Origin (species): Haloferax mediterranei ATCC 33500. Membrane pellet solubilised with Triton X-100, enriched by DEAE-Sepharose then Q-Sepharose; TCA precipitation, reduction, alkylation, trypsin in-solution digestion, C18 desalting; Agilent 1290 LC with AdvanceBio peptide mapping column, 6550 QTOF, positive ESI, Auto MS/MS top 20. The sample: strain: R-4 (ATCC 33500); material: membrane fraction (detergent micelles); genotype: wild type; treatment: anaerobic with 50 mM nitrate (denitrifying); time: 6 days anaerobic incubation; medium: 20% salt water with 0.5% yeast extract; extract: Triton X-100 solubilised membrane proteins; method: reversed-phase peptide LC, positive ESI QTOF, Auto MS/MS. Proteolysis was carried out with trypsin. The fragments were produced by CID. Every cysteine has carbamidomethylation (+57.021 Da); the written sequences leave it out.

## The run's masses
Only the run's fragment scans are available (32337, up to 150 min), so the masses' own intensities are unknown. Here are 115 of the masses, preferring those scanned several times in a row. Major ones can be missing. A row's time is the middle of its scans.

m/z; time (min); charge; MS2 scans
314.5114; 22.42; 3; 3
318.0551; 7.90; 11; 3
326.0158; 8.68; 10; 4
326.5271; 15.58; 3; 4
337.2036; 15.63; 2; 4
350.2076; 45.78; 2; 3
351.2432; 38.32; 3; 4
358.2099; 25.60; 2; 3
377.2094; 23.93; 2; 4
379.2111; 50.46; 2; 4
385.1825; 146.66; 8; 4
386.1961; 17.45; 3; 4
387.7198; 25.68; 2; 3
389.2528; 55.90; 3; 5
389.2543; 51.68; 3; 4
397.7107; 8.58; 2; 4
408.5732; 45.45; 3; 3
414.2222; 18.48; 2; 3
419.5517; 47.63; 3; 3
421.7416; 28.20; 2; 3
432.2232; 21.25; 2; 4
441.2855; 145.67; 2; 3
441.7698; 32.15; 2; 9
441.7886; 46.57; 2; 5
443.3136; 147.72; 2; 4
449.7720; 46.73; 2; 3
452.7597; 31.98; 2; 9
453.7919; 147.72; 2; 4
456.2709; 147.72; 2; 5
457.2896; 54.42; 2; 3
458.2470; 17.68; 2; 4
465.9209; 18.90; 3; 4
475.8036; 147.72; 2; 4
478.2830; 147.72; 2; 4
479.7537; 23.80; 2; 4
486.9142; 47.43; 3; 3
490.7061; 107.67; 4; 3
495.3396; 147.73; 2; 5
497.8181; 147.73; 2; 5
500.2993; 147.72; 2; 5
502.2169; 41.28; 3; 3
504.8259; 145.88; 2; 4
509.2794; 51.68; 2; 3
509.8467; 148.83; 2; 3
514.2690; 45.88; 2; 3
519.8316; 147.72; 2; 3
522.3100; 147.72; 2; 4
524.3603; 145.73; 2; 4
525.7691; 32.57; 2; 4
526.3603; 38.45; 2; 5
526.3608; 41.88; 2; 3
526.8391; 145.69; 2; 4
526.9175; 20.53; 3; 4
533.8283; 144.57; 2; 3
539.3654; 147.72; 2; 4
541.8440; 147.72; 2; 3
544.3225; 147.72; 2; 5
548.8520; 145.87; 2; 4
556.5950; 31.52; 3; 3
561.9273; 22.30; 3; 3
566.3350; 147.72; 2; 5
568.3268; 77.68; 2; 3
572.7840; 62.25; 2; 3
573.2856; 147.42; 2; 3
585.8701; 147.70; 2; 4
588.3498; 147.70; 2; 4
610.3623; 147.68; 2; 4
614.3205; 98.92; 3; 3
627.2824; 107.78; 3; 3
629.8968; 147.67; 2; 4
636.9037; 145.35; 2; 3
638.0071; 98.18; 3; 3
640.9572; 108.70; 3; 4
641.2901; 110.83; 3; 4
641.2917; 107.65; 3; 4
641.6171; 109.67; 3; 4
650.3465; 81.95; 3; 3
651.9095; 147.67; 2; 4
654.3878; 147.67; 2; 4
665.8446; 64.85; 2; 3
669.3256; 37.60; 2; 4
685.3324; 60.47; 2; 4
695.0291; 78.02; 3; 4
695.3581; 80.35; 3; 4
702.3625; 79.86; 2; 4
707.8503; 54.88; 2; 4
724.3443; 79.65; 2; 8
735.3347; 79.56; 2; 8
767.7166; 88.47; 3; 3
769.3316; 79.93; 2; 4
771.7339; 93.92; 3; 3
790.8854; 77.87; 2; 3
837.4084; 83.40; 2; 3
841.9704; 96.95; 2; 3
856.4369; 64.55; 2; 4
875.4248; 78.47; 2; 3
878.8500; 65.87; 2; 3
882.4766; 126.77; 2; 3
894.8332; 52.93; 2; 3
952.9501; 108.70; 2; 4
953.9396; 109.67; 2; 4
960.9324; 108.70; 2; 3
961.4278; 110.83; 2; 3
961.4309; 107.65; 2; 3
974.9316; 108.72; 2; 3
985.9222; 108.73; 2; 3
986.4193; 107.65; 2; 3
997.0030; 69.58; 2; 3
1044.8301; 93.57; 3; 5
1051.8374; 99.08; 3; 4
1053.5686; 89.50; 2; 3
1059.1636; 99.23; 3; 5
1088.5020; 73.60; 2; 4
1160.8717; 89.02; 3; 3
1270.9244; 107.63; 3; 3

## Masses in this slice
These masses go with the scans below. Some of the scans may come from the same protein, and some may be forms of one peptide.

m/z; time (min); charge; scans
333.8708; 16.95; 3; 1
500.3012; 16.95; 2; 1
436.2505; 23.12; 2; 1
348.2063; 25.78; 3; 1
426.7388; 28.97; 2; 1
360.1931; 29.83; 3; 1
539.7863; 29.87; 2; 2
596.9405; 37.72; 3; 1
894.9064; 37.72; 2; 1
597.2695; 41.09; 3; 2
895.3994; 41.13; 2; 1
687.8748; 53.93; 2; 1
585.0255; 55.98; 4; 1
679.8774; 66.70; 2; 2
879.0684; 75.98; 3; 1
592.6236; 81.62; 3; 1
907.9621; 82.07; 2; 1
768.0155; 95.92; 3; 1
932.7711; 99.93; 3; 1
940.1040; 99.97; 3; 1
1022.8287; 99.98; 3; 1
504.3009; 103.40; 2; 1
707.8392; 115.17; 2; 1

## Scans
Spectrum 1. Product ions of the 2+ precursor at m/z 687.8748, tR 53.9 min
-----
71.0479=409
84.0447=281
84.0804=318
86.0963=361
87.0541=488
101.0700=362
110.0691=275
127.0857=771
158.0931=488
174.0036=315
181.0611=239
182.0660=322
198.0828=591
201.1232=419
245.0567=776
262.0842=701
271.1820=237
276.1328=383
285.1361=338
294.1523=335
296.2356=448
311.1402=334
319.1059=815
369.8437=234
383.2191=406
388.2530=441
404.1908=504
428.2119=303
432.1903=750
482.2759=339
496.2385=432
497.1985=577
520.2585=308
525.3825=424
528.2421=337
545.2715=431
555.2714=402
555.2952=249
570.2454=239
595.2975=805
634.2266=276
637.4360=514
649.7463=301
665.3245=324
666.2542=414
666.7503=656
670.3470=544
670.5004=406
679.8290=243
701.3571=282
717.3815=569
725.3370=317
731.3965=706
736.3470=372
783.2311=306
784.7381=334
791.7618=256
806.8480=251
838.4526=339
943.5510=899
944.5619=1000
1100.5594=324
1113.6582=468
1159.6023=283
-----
Suggested sequence: NM(+15.99)GLLLQSNLQK
Certainty: 99%
Matched peaks: 944.5619 = y8+ isotope | 943.5510 = y8+ | 319.1059 = b3+ | 245.0567 = b2-NH3+ | 432.1903 = b4+ | 262.0842 = b2+ | 717.3815 = y6+ | 404.1908 = a4+ | 87.0541 = a1+ | 1113.6582 = y10+ | 388.2530 = y3+ | 545.2715 = b5+ | 101.0700 = imm. Q | 86.0963 = imm. L/I | 528.2421 = b5-NH3+ | 1100.5594 = b10+ | 84.0804 = imm. K-NH3 | 84.0447 = imm. Q-NH3

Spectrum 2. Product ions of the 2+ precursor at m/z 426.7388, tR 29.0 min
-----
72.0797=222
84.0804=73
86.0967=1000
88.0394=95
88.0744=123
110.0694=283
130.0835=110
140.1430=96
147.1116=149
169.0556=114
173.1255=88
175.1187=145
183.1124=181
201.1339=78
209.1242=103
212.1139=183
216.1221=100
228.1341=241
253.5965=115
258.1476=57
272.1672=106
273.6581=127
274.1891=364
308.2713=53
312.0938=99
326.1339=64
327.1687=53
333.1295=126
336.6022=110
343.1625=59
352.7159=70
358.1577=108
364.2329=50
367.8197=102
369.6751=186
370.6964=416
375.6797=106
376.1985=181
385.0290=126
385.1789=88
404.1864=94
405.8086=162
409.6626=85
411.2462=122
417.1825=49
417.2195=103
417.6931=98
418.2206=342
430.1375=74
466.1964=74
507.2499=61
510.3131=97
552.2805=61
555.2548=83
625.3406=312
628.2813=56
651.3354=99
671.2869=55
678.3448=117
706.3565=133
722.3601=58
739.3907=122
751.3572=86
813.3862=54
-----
Suggested sequence: LNDVHVR
Certainty: 99%
Matched peaks: 86.0967 = imm. L/I | 274.1891 = y2+ | 418.2206 = p-NH3++ | 625.3406 = y5+ | 110.0694 = imm. H | 228.1341 = b2+ | 72.0797 = imm. V | 175.1187 = y1+ | 411.2462 = y3+ | 739.3907 = y6+ | 510.3131 = y4+ | 88.0394 = imm. D | 326.1339 = b3-NH3+ | 343.1625 = b3+ | 722.3601 = y6-NH3+

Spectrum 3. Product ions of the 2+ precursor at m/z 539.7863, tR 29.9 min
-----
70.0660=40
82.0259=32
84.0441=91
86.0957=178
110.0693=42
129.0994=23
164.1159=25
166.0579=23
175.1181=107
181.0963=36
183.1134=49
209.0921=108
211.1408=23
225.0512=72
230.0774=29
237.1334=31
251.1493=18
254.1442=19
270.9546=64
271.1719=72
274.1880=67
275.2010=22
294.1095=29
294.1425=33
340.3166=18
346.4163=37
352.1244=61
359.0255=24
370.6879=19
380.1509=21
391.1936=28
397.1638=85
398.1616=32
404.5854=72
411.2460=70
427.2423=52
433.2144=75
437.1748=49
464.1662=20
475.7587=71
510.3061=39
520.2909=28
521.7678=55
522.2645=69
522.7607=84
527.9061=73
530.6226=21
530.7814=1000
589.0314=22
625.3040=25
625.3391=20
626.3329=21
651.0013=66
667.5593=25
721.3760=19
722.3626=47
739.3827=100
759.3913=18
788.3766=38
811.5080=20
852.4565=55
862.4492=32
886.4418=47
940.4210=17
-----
Relative to scan 2, this peptide measures about 226.09 Da heavier. The peaks in common include scan 2's y1+, y2+, y3+, y4+, y5+ and y6+.
Suggested sequence: EPLNDVHVR
Certainty: 99%
Matched peaks: 530.7814 = p-H2O++ | 86.0957 = imm. L/I | 209.0921 = b2-H2O+ | 175.1181 = y1+ | 739.3827 = y6+ | 84.0441 = imm. E-H2O | 411.2460 = y3+ | 274.1880 = y2+ | 852.4565 = y7+ | 886.4418 = b8-H2O+ | 722.3626 = y6-NH3+ | 110.0693 = imm. H | 70.0660 = imm. P | 510.3061 = y4+ | 237.1334 = internal-VH | 230.0774 = internal-ND | 625.3391 = y5+ | 721.3760 = y6-H2O+

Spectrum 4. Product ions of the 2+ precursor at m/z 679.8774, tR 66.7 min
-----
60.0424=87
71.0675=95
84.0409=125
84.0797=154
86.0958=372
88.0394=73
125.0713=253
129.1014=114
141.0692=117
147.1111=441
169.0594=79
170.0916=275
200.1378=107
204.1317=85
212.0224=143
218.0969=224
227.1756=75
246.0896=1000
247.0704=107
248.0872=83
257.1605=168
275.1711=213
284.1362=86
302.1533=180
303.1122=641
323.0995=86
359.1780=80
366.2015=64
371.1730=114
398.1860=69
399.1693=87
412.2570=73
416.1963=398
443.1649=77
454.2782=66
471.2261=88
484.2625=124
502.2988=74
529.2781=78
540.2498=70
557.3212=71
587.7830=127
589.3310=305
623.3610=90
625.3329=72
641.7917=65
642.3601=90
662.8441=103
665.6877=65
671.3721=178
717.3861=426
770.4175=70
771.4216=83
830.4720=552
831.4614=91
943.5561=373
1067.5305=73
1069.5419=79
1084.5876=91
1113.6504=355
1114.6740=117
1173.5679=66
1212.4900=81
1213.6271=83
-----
Against scan 1, the neutral mass is about 15.99 Da lighter. Shared peaks include scan 1's y6+, y8+ and y10+. Shifted by that mass: that scan's b2+ to 246.0896, b3+ to 303.1122, b4+ to 416.1963, b5+ to 529.2781, b10+ to 1084.5876.
Suggested sequence: NMGLLLQSNLQK
Certainty: 99%
Matched peaks: 246.0896 = b2+ | 303.1122 = b3+ | 830.4720 = y7+ | 147.1111 = y1+ | 717.3861 = y6+ | 416.1963 = b4+ | 943.5561 = y8+ | 86.0958 = imm. L/I | 1113.6504 = y10+ | 589.3310 = y5+ | 218.0969 = a2+ | 275.1711 = y2+ | 302.1533 = internal-MGL | 671.3721 = p-NH3++ | 257.1605 = y2-H2O+ | 84.0797 = imm. K-NH3 | 129.1014 = y1-H2O+ | 1084.5876 = b10+ | 642.3601 = b6+ | 399.1693 = b4-NH3+ | 529.2781 = b5+ | 227.1756 = internal-LL | 502.2988 = y4+ | 625.3329 = b6-NH3+ | 770.4175 = b7+ | 398.1860 = b4-H2O+

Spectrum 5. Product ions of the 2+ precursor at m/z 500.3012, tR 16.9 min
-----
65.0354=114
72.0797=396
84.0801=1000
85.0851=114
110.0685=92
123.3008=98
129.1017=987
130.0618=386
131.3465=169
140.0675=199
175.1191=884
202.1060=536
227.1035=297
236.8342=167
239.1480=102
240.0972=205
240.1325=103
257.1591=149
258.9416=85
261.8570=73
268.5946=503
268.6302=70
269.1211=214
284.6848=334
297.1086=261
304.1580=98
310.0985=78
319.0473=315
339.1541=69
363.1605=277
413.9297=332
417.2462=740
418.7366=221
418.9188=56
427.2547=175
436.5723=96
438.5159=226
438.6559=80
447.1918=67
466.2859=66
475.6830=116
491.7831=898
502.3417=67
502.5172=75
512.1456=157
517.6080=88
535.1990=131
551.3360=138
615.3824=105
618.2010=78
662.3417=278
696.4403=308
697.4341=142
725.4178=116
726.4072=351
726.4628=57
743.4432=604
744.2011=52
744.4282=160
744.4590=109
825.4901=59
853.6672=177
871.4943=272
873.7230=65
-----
Suggested sequence: KQQVVIER
Certainty: 99%
Matched peaks: 84.0801 = imm. K-NH3 | 491.7831 = p-NH3++ | 175.1191 = y1+ | 417.2462 = y3+ | 743.4432 = y6+ | 72.0797 = imm. V | 726.4072 = y6-NH3+ | 696.4403 = b6+ | 871.4943 = y7+ | 427.2547 = y7-H2O++ | 257.1591 = b2+ | 725.4178 = y6-H2O+ | 85.0851 = imm. K-NH3 isotope | 615.3824 = y5+ | 240.1325 = b2-NH3+ | 239.1480 = b2-H2O+ | 304.1580 = y2+ | 466.2859 = b4-H2O+ | 825.4901 = b7+

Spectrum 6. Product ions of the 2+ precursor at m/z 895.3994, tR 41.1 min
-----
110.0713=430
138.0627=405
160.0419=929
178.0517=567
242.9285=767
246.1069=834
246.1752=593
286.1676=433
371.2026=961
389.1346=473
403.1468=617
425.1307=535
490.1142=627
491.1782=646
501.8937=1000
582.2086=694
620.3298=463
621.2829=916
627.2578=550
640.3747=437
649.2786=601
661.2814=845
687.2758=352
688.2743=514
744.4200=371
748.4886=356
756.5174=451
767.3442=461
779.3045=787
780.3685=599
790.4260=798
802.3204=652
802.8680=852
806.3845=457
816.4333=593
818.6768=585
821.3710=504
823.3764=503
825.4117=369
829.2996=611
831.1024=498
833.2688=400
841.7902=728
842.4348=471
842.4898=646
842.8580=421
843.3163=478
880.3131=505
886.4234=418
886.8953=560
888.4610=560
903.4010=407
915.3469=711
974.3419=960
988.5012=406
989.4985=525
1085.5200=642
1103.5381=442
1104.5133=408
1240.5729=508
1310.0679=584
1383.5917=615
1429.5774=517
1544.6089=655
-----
Suggested sequence: DDATFHN(+0.98)GDPVTASDVK
Certainty: 98%
Matched peaks: 974.3419 = b9+ | 1544.6089 = b15+ | 1085.5200 = y11-H2O+ | 403.1468 = b4+ | 780.3685 = y15++ | 816.4333 = y8+ | 886.8953 = p-NH3++ | 627.2578 = b12-H2O++ | 1429.5774 = b14+ | 1240.5729 = y12+ | 620.3298 = y6+ | 1103.5381 = y11+ | 110.0713 = imm. H | 988.5012 = y10+ | 687.2758 = b6+

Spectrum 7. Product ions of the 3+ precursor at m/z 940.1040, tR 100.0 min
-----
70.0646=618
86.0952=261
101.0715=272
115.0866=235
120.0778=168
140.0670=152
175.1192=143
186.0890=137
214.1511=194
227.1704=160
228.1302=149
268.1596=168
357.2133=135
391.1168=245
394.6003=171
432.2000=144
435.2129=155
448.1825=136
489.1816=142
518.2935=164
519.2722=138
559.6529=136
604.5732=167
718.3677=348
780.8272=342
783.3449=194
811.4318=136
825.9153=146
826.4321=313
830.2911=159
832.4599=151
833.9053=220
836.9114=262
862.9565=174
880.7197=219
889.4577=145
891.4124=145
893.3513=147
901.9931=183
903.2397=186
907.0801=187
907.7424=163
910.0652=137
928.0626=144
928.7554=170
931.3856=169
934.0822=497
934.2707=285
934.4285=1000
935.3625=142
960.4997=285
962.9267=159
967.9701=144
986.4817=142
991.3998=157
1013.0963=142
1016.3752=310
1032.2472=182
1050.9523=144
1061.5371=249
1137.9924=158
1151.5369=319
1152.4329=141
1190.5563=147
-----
Suggested sequence: QGAEMSDQWLPLDTYTELAQTDGVK, carrying a sodium ion in place of a proton (+21.982 Da) at an undetermined site
Certainty: 40%
Matched peaks: 934.4285 = p-NH3+++ | 70.0646 = imm. P | 934.0822 = p-H2O+++ | 718.3677 = y7+ | 1151.5369 = y20++ | 1016.3752 = b9-NH3+ | 960.4997 = y9+ | 101.0715 = a1+ | 836.9114 = y15++ | 86.0952 = imm. L/I | 1061.5371 = y10+ | 830.2911 = b8-NH3+ | 986.4817 = y17++ | 519.2722 = y5+ | 186.0890 = b2+

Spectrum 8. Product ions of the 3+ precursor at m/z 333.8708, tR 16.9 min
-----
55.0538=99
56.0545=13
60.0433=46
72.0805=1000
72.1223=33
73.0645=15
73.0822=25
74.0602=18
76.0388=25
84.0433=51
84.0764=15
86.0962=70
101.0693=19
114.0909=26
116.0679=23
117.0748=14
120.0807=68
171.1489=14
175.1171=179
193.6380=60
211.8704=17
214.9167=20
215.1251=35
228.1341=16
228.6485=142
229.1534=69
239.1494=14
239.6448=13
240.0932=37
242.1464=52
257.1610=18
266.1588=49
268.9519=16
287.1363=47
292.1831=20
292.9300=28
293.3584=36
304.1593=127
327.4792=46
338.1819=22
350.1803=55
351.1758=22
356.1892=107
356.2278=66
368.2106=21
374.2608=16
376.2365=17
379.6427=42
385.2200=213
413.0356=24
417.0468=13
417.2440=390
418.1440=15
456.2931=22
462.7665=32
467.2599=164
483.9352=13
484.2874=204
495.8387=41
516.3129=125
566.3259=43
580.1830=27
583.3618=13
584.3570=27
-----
Same neutral mass as scan 5, at another charge and at about the same time. Recurring here: scan 5's b2+, y1+, y2+ and y3+.
Suggested sequence: KQQVVIER
Certainty: 99%
Matched peaks: 72.0805 = imm. V | 417.2440 = y3+ | 385.2200 = b3+ | 484.2874 = b4+ | 175.1171 = y1+ | 467.2599 = b4-NH3+ | 304.1593 = y2+ | 516.3129 = y4+ | 86.0962 = imm. L/I | 120.0807 = b2-H2O++ | 84.0433 = imm. E-H2O | 287.1363 = y2-NH3+ | 566.3259 = b5-NH3+ | 456.2931 = a4+ | 292.1831 = b5++ | 101.0693 = imm. Q | 257.1610 = b2+ | 228.1341 = internal-QV | 239.1494 = b2-H2O+ | 583.3618 = b5+

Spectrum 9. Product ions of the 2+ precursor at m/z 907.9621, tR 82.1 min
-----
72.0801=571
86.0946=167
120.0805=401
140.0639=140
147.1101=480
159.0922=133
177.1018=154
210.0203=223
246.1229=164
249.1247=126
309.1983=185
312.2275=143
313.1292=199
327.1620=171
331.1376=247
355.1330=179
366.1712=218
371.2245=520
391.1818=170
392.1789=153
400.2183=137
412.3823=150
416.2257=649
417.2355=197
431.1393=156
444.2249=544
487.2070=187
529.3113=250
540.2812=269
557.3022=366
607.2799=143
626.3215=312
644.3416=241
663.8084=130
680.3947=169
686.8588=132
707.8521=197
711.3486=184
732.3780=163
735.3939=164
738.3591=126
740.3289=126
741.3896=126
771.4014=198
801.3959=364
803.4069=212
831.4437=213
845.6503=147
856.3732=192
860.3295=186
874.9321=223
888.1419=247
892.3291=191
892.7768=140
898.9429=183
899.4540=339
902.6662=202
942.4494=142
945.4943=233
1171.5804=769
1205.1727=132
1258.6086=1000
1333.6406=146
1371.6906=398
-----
Suggested sequence: WSGILSPENVEIVDEK
Certainty: 99%
Matched peaks: 1258.6086 = y11+ | 1171.5804 = y10+ | 416.2257 = a4+ | 72.0801 = imm. V | 444.2249 = b4+ | 371.2245 = internal-SGIL | 147.1101 = y1+ | 1371.6906 = y12+ | 557.3022 = b5+ | 899.4540 = p-NH3++ | 626.3215 = b6-H2O+ | 529.3113 = a5+ | 331.1376 = b3+ | 644.3416 = b6+ | 945.4943 = y8+ | 831.4437 = y7+ | 313.1292 = b3-H2O+ | 771.4014 = y14++ | 898.9429 = p-H2O++ | 391.1818 = y3+ | 86.0946 = imm. L/I | 246.1229 = a2+ | 732.3780 = y6+ | 159.0922 = imm. W | 741.3896 = b7+

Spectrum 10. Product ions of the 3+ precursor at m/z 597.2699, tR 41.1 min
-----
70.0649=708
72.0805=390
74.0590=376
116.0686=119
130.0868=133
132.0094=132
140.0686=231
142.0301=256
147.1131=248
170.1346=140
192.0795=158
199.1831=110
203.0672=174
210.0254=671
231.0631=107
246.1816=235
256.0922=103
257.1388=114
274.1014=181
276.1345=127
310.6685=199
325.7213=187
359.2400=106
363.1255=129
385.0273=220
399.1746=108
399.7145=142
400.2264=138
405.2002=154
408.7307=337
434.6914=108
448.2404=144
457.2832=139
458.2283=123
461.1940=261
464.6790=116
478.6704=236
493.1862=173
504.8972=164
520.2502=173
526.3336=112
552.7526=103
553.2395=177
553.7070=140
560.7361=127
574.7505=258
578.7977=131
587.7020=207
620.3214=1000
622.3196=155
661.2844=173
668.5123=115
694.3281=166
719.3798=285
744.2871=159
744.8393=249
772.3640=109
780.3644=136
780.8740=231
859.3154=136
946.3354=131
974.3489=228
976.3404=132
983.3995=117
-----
The same neutral mass as scan 6, in a different charge state and at about the same time. The peaks in common include scan 6's b9+, y6+ and y15++.
Suggested sequence: DDATFHN(+0.98)GDPVTASDVK
Certainty: 95%
Matched peaks: 620.3214 = y6+ | 70.0649 = imm. P | 72.0805 = imm. V | 74.0590 = y1++ | 408.7307 = y8++ | 719.3798 = y7+ | 744.8393 = y14++ | 147.1131 = y1+ | 478.6704 = b9-H2O++ | 246.1816 = y2+ | 974.3489 = b9+ | 310.6685 = y6++ | 274.1014 = a3+ | 203.0672 = a2+ | 694.3281 = y13++ | 448.2404 = y4+ | 399.7145 = y8-H2O++ | 780.3644 = y15++ | 859.3154 = b8+ | 130.0868 = y1-NH3+ | 231.0631 = b2+

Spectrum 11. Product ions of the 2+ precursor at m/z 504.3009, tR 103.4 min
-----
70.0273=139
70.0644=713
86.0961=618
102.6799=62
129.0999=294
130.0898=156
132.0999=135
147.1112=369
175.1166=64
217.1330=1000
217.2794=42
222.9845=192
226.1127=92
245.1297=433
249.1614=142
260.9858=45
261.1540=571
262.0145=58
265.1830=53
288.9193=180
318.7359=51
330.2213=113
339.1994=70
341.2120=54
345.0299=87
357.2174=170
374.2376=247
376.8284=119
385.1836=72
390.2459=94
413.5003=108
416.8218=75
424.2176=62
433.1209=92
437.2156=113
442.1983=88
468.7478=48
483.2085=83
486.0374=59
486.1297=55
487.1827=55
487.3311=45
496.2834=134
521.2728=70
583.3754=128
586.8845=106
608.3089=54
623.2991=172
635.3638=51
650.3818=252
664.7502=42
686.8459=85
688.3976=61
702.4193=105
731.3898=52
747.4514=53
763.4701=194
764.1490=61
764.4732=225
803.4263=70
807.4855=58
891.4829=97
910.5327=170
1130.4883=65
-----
Suggested sequence: PFLYILNK
Certainty: 99%
Matched peaks: 217.1330 = a2+ | 70.0644 = imm. P | 86.0961 = imm. L/I | 261.1540 = y2+ | 245.1297 = b2+ | 147.1112 = y1+ | 129.0999 = y1-H2O+ | 650.3818 = y5+ | 374.2376 = y3+ | 763.4701 = y6+ | 910.5327 = y7+ | 357.2174 = y3-NH3+ | 330.2213 = a3+ | 521.2728 = b4+ | 424.2176 = internal-FLY | 747.4514 = b6+ | 487.3311 = y4+

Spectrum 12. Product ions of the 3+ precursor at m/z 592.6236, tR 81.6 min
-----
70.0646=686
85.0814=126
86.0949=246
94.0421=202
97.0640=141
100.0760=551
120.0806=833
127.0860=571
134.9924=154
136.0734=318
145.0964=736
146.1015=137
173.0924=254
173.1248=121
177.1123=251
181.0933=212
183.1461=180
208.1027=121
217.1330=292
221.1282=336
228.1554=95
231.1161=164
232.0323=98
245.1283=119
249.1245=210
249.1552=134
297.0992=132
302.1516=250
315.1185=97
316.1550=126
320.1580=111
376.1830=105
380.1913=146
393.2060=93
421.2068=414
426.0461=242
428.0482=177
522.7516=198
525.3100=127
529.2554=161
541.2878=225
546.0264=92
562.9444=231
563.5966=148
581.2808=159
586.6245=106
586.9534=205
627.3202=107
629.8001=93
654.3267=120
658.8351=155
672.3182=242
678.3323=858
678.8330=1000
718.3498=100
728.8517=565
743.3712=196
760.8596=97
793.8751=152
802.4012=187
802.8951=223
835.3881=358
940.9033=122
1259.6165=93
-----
Suggested sequence: ATFTPFYIYMHTQR
Certainty: 99%
Matched peaks: 678.8330 = y10++ isotope | 678.3323 = y10++ | 120.0806 = imm. F | 145.0964 = a2+ | 70.0646 = imm. P | 728.8517 = y11++ | 421.2068 = b4+ | 835.3881 = y6+ | 221.1282 = internal-TF-CO | 136.0734 = imm. Y | 217.1330 = internal-PF-CO | 173.0924 = b2+ | 302.1516 = b3-H2O+ | 86.0949 = imm. L/I | 672.3182 = y5+ | 541.2878 = y4+ | 249.1245 = internal-TF | 586.9534 = p-NH3+++ | 802.4012 = y12++ | 793.8751 = y12-NH3++ | 146.1015 = a2+ isotope | 654.3267 = y5-H2O+ | 245.1283 = internal-PF | 320.1580 = b3+ | 586.6245 = p-H2O+++ | 629.8001 = y9++

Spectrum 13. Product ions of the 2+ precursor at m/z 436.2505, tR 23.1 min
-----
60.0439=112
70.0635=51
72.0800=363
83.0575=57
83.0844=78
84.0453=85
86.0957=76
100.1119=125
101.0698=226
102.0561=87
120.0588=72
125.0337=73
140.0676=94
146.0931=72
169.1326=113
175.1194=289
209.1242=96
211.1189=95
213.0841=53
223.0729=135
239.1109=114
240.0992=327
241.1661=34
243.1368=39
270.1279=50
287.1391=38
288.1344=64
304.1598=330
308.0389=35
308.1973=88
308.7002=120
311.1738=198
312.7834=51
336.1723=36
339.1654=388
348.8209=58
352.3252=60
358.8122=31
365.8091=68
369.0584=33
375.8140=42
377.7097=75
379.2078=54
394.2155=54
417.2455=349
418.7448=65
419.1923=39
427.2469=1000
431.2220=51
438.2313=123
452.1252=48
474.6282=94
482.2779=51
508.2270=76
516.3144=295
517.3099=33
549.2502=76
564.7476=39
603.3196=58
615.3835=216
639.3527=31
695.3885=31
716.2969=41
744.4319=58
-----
Relative to scan 5, the neutral mass is about 128.10 Da lighter. Shared peaks include scan 5's y1+, y2+, y3+ and y5+.
Suggested sequence: QQVVIER
Certainty: 90%
Matched peaks: 427.2469 = p-H2O++ | 339.1654 = b3-NH3+ | 72.0800 = imm. V | 417.2455 = y3+ | 304.1598 = y2+ | 240.0992 = b2-NH3+ | 516.3144 = y4+ | 175.1194 = y1+ | 101.0698 = a1+ | 615.3835 = y5+ | 438.2313 = b4-NH3+ | 239.1109 = b2-H2O+ | 308.1973 = y5++ | 102.0561 = imm. E | 84.0453 = imm. E-H2O | 86.0957 = imm. L/I | 287.1391 = y2-NH3+

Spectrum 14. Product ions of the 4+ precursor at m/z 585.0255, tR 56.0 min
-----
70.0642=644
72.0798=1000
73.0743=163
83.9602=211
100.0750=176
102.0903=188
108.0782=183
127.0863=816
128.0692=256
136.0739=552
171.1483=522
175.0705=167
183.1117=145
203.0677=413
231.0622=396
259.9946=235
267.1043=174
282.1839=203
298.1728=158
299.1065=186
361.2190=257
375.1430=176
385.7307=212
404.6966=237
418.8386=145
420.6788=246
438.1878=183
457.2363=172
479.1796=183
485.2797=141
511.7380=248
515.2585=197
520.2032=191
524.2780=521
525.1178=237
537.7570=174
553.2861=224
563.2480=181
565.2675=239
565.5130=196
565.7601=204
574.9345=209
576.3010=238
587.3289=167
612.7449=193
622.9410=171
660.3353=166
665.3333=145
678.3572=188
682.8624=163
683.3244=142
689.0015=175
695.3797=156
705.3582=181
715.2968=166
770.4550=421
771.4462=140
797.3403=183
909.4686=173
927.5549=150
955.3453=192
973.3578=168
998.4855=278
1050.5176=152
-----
Suggested sequence: DDATFHNGDPVTASDVK(+43.01)YSVR
Certainty: 40%
Matched peaks: 72.0798 = imm. V | 70.0642 = imm. P | 136.0739 = imm. Y | 524.2780 = y4+ | 203.0677 = a2+ | 231.0622 = b2+ | 361.2190 = y3+ | 955.3453 = b9-H2O+ | 678.3572 = y5-NH3+ | 909.4686 = y7+ | 973.3578 = b9+ | 682.8624 = y12++ | 298.1728 = internal-PVT | 695.3797 = y5+ | 1050.5176 = y9-NH3+

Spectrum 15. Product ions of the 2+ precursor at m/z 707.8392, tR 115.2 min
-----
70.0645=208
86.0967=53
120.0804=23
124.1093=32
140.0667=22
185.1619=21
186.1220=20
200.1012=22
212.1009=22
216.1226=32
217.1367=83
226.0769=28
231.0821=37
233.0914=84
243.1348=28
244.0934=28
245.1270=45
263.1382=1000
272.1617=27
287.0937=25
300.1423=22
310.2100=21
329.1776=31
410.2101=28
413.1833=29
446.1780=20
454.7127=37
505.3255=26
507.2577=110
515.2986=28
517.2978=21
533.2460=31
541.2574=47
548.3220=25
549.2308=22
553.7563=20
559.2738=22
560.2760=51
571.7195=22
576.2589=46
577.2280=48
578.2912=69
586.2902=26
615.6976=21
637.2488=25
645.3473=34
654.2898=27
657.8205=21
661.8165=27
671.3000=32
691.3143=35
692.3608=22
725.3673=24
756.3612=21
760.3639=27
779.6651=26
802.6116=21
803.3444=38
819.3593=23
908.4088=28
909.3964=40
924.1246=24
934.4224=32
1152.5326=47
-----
Suggested sequence: MTTNEIFAPFPF
Certainty: 99%
Matched peaks: 263.1382 = y2+ | 70.0645 = imm. P | 507.2577 = y4+ | 233.0914 = b2+ | 578.2912 = y5+ | 86.0967 = imm. L/I | 577.2280 = b5+ | 1152.5326 = b10+ | 245.1270 = y2-H2O+ | 243.1348 = internal-EI | 908.4088 = b8+ | 410.2101 = y3+ | 244.0934 = internal-NE | 725.3673 = y6+ | 819.3593 = b7-H2O+ | 120.0804 = imm. F | 549.2308 = a5+

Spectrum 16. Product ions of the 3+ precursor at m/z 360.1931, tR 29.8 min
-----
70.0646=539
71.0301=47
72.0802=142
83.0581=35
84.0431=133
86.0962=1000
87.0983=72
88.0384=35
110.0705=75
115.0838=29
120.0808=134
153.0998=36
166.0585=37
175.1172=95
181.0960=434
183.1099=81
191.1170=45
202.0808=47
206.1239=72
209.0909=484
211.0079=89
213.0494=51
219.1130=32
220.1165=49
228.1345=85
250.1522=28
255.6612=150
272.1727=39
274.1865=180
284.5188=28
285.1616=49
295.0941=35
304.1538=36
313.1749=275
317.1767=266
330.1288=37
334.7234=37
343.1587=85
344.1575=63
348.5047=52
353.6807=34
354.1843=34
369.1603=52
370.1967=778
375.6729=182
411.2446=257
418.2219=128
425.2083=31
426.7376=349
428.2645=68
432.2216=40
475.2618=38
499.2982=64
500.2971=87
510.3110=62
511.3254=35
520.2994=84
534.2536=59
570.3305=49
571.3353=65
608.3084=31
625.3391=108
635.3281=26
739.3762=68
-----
The same neutral mass as scan 3, in a different charge state and at about the same time. Recurring here: scan 3's y1+, y2+, y3+, y4+, y5+ and y6+.
Suggested sequence: EPLNDVHVR
Certainty: 99%
Matched peaks: 86.0962 = imm. L/I | 370.1967 = y6++ | 70.0646 = imm. P | 209.0909 = b2-H2O+ | 426.7376 = y7++ | 313.1749 = y5++ | 317.1767 = y8+++ | 411.2446 = y3+ | 274.1865 = y2+ | 255.6612 = y4++ | 72.0802 = imm. V | 84.0431 = imm. E-H2O | 418.2219 = y7-NH3++ | 625.3391 = y5+ | 175.1172 = y1+ | 228.1345 = internal-LN | 343.1587 = internal-LND | 110.0705 = imm. H | 87.0983 = imm. L/I isotope | 206.1239 = y3++ | 739.3762 = y6+ | 510.3110 = y4+ | 475.2618 = y8++ | 88.0384 = imm. D | 354.1843 = p-H2O+++ | 608.3084 = y5-NH3+

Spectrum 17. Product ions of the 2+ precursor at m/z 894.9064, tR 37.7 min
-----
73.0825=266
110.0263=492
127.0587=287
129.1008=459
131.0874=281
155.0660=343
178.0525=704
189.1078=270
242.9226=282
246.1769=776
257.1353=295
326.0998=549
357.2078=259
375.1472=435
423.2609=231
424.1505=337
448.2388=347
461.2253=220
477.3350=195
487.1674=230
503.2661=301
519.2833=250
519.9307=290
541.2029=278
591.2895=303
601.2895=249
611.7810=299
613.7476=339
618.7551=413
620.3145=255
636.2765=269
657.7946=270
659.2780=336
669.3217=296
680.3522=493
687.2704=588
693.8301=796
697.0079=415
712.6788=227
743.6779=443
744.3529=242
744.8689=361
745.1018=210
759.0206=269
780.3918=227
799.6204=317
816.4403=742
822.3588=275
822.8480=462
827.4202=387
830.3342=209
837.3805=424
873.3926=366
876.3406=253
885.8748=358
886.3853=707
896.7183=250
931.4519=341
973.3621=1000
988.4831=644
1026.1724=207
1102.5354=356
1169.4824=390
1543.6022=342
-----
Compared with scan 6, this peptide measures about 0.99 Da lighter. Recurring here: scan 6's b6+, y6+, y8+ and y10+. Moved by the same mass: scan 6's b9+ to 973.3621, b15+ to 1543.6022, y11+ to 1102.5354.
Suggested sequence: DDATFHNGDPVTASDVK
Certainty: 99%
Matched peaks: 973.3621 = b9+ | 693.8301 = y13++ | 246.1769 = y2+ | 816.4403 = y8+ | 886.3853 = p-NH3++ | 988.4831 = y10+ | 687.2704 = b6+ | 129.1008 = y1-H2O+ | 375.1472 = internal-TASD | 837.3805 = y16++ | 1169.4824 = b11+ | 1102.5354 = y11+ | 448.2388 = y4+ | 1543.6022 = b15+ | 931.4519 = y9+ | 659.2780 = a6+ | 611.7810 = y12-NH3++ | 620.3145 = y6+ | 519.2833 = y5+ | 744.3529 = y14++

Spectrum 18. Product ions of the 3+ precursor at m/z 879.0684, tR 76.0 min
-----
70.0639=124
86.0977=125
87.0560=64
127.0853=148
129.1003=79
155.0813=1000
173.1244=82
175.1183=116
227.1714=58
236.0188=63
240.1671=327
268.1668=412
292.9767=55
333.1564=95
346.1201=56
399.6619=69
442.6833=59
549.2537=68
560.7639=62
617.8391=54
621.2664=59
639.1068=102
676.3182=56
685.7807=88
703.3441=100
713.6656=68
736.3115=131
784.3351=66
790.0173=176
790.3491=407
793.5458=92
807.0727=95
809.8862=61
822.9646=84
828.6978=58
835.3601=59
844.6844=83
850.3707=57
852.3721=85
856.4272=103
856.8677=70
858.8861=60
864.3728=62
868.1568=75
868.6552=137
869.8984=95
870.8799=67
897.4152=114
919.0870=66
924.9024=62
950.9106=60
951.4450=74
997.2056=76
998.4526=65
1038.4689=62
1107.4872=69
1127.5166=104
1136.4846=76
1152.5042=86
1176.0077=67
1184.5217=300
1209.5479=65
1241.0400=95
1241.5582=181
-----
Suggested sequence: GPLPGAM(+15.99)WSHTEDLETYETDLEK
Certainty: 90%
Matched peaks: 155.0813 = b2+ | 268.1668 = b3+ | 790.3491 = y20+++ isotope | 240.1671 = a3+ | 1184.5217 = y20++ | 790.0173 = y20+++ | 127.0853 = a2+ | 86.0977 = imm. L/I | 70.0639 = imm. P | 897.4152 = y7+ | 1127.5166 = y9+ | 1241.0400 = y21++ | 869.8984 = b16++ | 1107.4872 = y18++ | 1176.0077 = y20-NH3++ | 998.4526 = y8+

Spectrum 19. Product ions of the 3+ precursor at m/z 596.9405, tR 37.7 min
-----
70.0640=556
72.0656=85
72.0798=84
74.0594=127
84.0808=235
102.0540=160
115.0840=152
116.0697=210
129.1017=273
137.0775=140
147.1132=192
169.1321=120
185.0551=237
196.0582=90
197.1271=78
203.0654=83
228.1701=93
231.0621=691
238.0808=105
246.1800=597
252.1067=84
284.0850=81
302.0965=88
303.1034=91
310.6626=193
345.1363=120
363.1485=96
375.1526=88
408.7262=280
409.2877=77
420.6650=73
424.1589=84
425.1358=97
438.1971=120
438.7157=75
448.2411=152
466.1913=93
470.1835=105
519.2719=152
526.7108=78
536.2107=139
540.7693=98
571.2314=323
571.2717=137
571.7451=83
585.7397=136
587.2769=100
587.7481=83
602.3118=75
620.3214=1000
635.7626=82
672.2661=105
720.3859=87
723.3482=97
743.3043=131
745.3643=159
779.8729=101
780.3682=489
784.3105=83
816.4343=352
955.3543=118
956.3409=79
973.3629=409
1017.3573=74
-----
The same neutral mass as scan 17, at another charge and at about the same time. The peaks in common include scan 17's b9+, y2+, y4+, y5+, y6+ and y8+.
Suggested sequence: DDATFHNGDPVTASDVK
Certainty: 99%
Matched peaks: 620.3214 = y6+ | 231.0621 = b2+ | 246.1800 = y2+ | 70.0640 = imm. P | 973.3629 = b9+ | 816.4343 = y8+ | 408.7262 = y8++ | 129.1017 = y1-H2O+ | 84.0808 = imm. K-NH3 | 310.6626 = y6++ | 147.1132 = y1+ | 448.2411 = y4+ | 519.2719 = y5+ | 571.2717 = internal-PVTASD | 74.0594 = y1++ | 169.1321 = internal-PV-CO | 955.3543 = b9-H2O+ | 779.8729 = y15++ | 228.1701 = y2-H2O+ | 302.0965 = b3+ | 72.0798 = imm. V | 252.1067 = internal-HN | 203.0654 = a2+ | 635.7626 = b12++ | 284.0850 = b3-H2O+ | 956.3409 = b9-NH3+ | 526.7108 = b10-H2O++ | 197.1271 = internal-PV | 602.3118 = y6-H2O+ | 420.6650 = b8-H2O++

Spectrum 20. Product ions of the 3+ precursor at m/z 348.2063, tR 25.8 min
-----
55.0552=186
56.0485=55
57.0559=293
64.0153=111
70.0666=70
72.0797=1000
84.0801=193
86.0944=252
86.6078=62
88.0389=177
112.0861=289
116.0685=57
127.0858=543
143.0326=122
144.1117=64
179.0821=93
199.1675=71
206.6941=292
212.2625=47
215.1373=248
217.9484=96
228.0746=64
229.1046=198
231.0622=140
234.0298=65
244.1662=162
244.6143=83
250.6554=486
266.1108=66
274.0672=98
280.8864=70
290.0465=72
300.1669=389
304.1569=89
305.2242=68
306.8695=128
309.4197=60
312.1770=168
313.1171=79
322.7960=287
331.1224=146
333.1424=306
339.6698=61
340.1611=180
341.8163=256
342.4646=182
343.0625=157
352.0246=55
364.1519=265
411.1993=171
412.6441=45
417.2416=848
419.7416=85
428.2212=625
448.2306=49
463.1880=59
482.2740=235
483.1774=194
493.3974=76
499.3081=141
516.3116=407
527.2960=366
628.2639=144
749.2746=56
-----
Compared with scan 8, the neutral mass is about 43.01 Da heavier. Recurring here: that scan's y2+, y3+ and y4+. Moved by the same mass: scan 8's b2+ to 300.1669, b3+ to 428.2212, b4+ to 527.2960.
Suggested sequence: K(+43.01)QQVVIER
Certainty: 85%
Matched peaks: 72.0797 = imm. V | 417.2416 = y3+ | 428.2212 = b3+ | 516.3116 = y4+ | 300.1669 = b2+ | 527.2960 = b4+ | 112.0861 = imm. R-NH3 | 86.0944 = imm. L/I | 411.1993 = b3-NH3+ | 304.1569 = y2+ | 144.1117 = a1+

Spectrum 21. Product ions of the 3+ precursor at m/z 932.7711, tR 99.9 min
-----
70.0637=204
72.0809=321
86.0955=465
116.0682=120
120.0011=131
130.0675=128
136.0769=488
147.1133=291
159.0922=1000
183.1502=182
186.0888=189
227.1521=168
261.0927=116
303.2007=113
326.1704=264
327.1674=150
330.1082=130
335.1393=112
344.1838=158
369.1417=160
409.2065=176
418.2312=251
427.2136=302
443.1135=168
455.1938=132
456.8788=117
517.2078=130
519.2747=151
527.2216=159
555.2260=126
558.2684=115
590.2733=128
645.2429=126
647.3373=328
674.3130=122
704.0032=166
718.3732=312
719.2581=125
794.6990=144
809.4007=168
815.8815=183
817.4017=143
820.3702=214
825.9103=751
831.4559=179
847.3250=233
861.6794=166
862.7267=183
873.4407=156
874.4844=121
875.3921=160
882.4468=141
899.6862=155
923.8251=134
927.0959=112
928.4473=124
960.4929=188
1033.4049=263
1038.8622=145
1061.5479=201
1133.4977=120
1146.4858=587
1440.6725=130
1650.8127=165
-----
Suggested sequence: QGAEMSDQWLPLDTYTELAQTDGVK
Certainty: 99%
Matched peaks: 159.0922 = imm. W | 825.9103 = y15++ | 1146.4858 = b10+ | 136.0769 = imm. Y | 86.0955 = imm. L/I | 647.3373 = y6+ | 72.0809 = imm. V | 718.3732 = y7+ | 147.1133 = y1+ | 326.1704 = internal-PLD | 1033.4049 = b9+ | 418.2312 = y4+ | 847.3250 = b8+ | 70.0637 = imm. P | 1061.5479 = y10+ | 186.0888 = b2+ | 960.4929 = y9+ | 831.4559 = y8+ | 1650.8127 = y15+ | 369.1417 = b4-NH3+ | 344.1838 = internal-TEL | 873.4407 = y16-H2O++ | 519.2747 = y5+ | 817.4017 = y15-NH3++ | 882.4468 = y16++ | 1440.6725 = y13+ | 517.2078 = b5+ | 719.2581 = b7+ | 303.2007 = y3+ | 927.0959 = p-NH3+++

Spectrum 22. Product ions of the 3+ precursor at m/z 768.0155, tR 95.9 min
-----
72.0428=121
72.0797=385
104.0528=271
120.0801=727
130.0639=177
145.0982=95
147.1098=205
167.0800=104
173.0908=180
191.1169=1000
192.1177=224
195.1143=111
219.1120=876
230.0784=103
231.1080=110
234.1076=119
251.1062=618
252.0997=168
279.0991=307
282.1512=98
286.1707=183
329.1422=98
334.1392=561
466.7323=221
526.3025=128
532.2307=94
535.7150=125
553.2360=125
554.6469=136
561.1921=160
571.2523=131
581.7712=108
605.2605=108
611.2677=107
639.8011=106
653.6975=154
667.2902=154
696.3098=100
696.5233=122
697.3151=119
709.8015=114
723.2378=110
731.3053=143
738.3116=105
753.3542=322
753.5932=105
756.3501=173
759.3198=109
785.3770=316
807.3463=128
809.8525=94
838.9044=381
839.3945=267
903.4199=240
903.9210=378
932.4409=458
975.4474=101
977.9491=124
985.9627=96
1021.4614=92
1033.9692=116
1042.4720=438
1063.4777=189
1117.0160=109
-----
Suggested sequence: AFDYETALNDVMFGDSEHLK
Certainty: 99%
Matched peaks: 191.1169 = a2+ | 219.1120 = b2+ | 120.0801 = imm. F | 334.1392 = b3+ | 932.4409 = y8+ | 1042.4720 = y18++ | 72.0797 = imm. V | 838.9044 = y15++ | 903.9210 = y16++ isotope | 785.3770 = y7+ | 279.0991 = internal-DY | 104.0528 = imm. M | 903.4199 = y16++ | 466.7323 = y8++ | 1063.4777 = y9+ | 173.0908 = internal-TA | 526.3025 = y4+ | 1033.9692 = y18-NH3++ | 581.7712 = y10++ | 230.0784 = internal-ND | 696.3098 = y12++ | 329.1422 = internal-NDV | 145.0982 = internal-TA-CO

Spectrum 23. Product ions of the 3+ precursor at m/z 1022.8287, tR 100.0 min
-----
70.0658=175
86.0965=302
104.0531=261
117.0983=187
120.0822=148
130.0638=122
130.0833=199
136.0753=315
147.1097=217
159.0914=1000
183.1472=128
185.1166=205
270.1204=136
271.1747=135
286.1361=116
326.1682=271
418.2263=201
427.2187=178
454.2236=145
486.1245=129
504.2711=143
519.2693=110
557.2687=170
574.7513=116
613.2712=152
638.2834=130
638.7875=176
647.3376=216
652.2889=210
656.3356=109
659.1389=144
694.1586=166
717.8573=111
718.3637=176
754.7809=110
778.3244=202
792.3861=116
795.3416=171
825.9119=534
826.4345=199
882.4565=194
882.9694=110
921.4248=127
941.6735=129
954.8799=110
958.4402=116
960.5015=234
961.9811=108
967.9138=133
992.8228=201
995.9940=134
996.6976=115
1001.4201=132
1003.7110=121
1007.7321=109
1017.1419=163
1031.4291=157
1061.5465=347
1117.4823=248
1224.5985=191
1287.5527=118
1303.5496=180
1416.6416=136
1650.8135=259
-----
Suggested sequence: VK(+43.01)QGAEMSDQWLPLDTYTELAQTDGVK
Certainty: 30%
Alternatives: (+43.01)-VKQGAEMSDQWLPLDTYTELAQTDGVK - 5%
Too few site-determining ions to place the modification firmly.
Matched peaks for the leading candidate: 159.0914 = imm. W | 825.9119 = y15++ | 1061.5465 = y10+ | 136.0753 = imm. Y | 86.0965 = imm. L/I | 326.1682 = internal-PLD | 104.0531 = imm. M | 1650.8135 = y15+ | 1117.4823 = b10+ | 960.5015 = y9+ | 147.1097 = y1+ | 647.3376 = y6+ | 652.2889 = b11++ | 418.2263 = y4+ | 130.0833 = y1-NH3+ | 882.4565 = y16++ | 1224.5985 = y11+ | 1303.5496 = b11+ | 427.2187 = internal-PLDT | 718.3637 = y7+ | 70.0658 = imm. P | 1017.1419 = p-NH3+++ | 1416.6416 = b12+ | 271.1747 = b2+ | 519.2693 = y5+ | 656.3356 = b6+

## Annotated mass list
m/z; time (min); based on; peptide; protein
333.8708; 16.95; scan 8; KQQVVIER; ABC transporter substrate-binding protein (A0A059TYS0)
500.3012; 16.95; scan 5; KQQVVIER; ABC transporter substrate-binding protein (A0A059TYS0)
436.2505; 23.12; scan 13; QQVVIER; ABC transporter substrate-binding protein (A0A059TYS0)
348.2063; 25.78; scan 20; K(+43.01)QQVVIER; ABC transporter substrate-binding protein (A0A059TYS0)
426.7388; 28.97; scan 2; LNDVHVR; ABC transporter substrate-binding protein (A0A059TYS0)
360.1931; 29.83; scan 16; EPLNDVHVR; ABC transporter substrate-binding protein (A0A059TYS0)
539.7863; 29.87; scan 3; EPLNDVHVR; ABC transporter substrate-binding protein (A0A059TYS0)
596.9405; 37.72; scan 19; DDATFHNGDPVTASDVK; ABC transporter substrate-binding protein (A0A059TYS0)
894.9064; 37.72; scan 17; DDATFHNGDPVTASDVK; ABC transporter substrate-binding protein (A0A059TYS0)
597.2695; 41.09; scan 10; DDATFHN(+0.98)GDPVTASDVK; ABC transporter substrate-binding protein (A0A059TYS0)
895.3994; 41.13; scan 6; DDATFHN(+0.98)GDPVTASDVK; ABC transporter substrate-binding protein (A0A059TYS0)
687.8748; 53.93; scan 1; NM(+15.99)GLLLQSNLQK; ABC transporter substrate-binding protein (A0A059TYS0)
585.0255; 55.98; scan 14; DDATFHNGDPVTASDVK(+43.01)YSVR (only a guess); ABC transporter substrate-binding protein (A0A059TYS0), if the peptide is right
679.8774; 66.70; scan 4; NMGLLLQSNLQK; ABC transporter substrate-binding protein (A0A059TYS0)
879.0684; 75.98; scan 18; GPLPGAM(+15.99)WSHTEDLETYETDLEK; ABC transporter substrate-binding protein (A0A059TYS0)
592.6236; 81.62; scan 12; ATFTPFYIYMHTQR; ABC transporter substrate-binding protein (A0A059TYS0)
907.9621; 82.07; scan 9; WSGILSPENVEIVDEK; ABC transporter substrate-binding protein (A0A059TYS0)
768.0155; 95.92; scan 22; AFDYETALNDVMFGDSEHLK; ABC transporter substrate-binding protein (A0A059TYS0)
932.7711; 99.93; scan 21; QGAEMSDQWLPLDTYTELAQTDGVK; ABC transporter substrate-binding protein (A0A059TYS0)
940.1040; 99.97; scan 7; QGAEMSDQWLPLDTYTELAQTDGVK with a sodium ion in place of a proton (+21.982 Da); the site is not settled (only a guess); ABC transporter substrate-binding protein (A0A059TYS0), if the peptide is right
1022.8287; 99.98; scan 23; VK(+43.01)QGAEMSDQWLPLDTYTELAQTDGVK (only a guess); ABC transporter substrate-binding protein (A0A059TYS0), if the peptide is right
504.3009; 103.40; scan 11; PFLYILNK; ABC transporter substrate-binding protein (A0A059TYS0)
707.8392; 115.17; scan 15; MTTNEIFAPFPF; ABC transporter substrate-binding protein (A0A059TYS0)

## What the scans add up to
- Scans 1, 2, 3, 4, 5, 6, 8, 9, 10, 11, 12, 13, 15, 16, 17, 18, 19, 20, 21 and 22: 13 peptides of ABC transporter substrate-binding protein (BM92_18060, A0A059TYS0). These scans cover residues 132-148, 165-180, 184-195, 198-205, 247-254, 287-311, 316-338, 344-386 and 416-427 of its 564 residues. Scans 7, 14 and 23 may belong here too.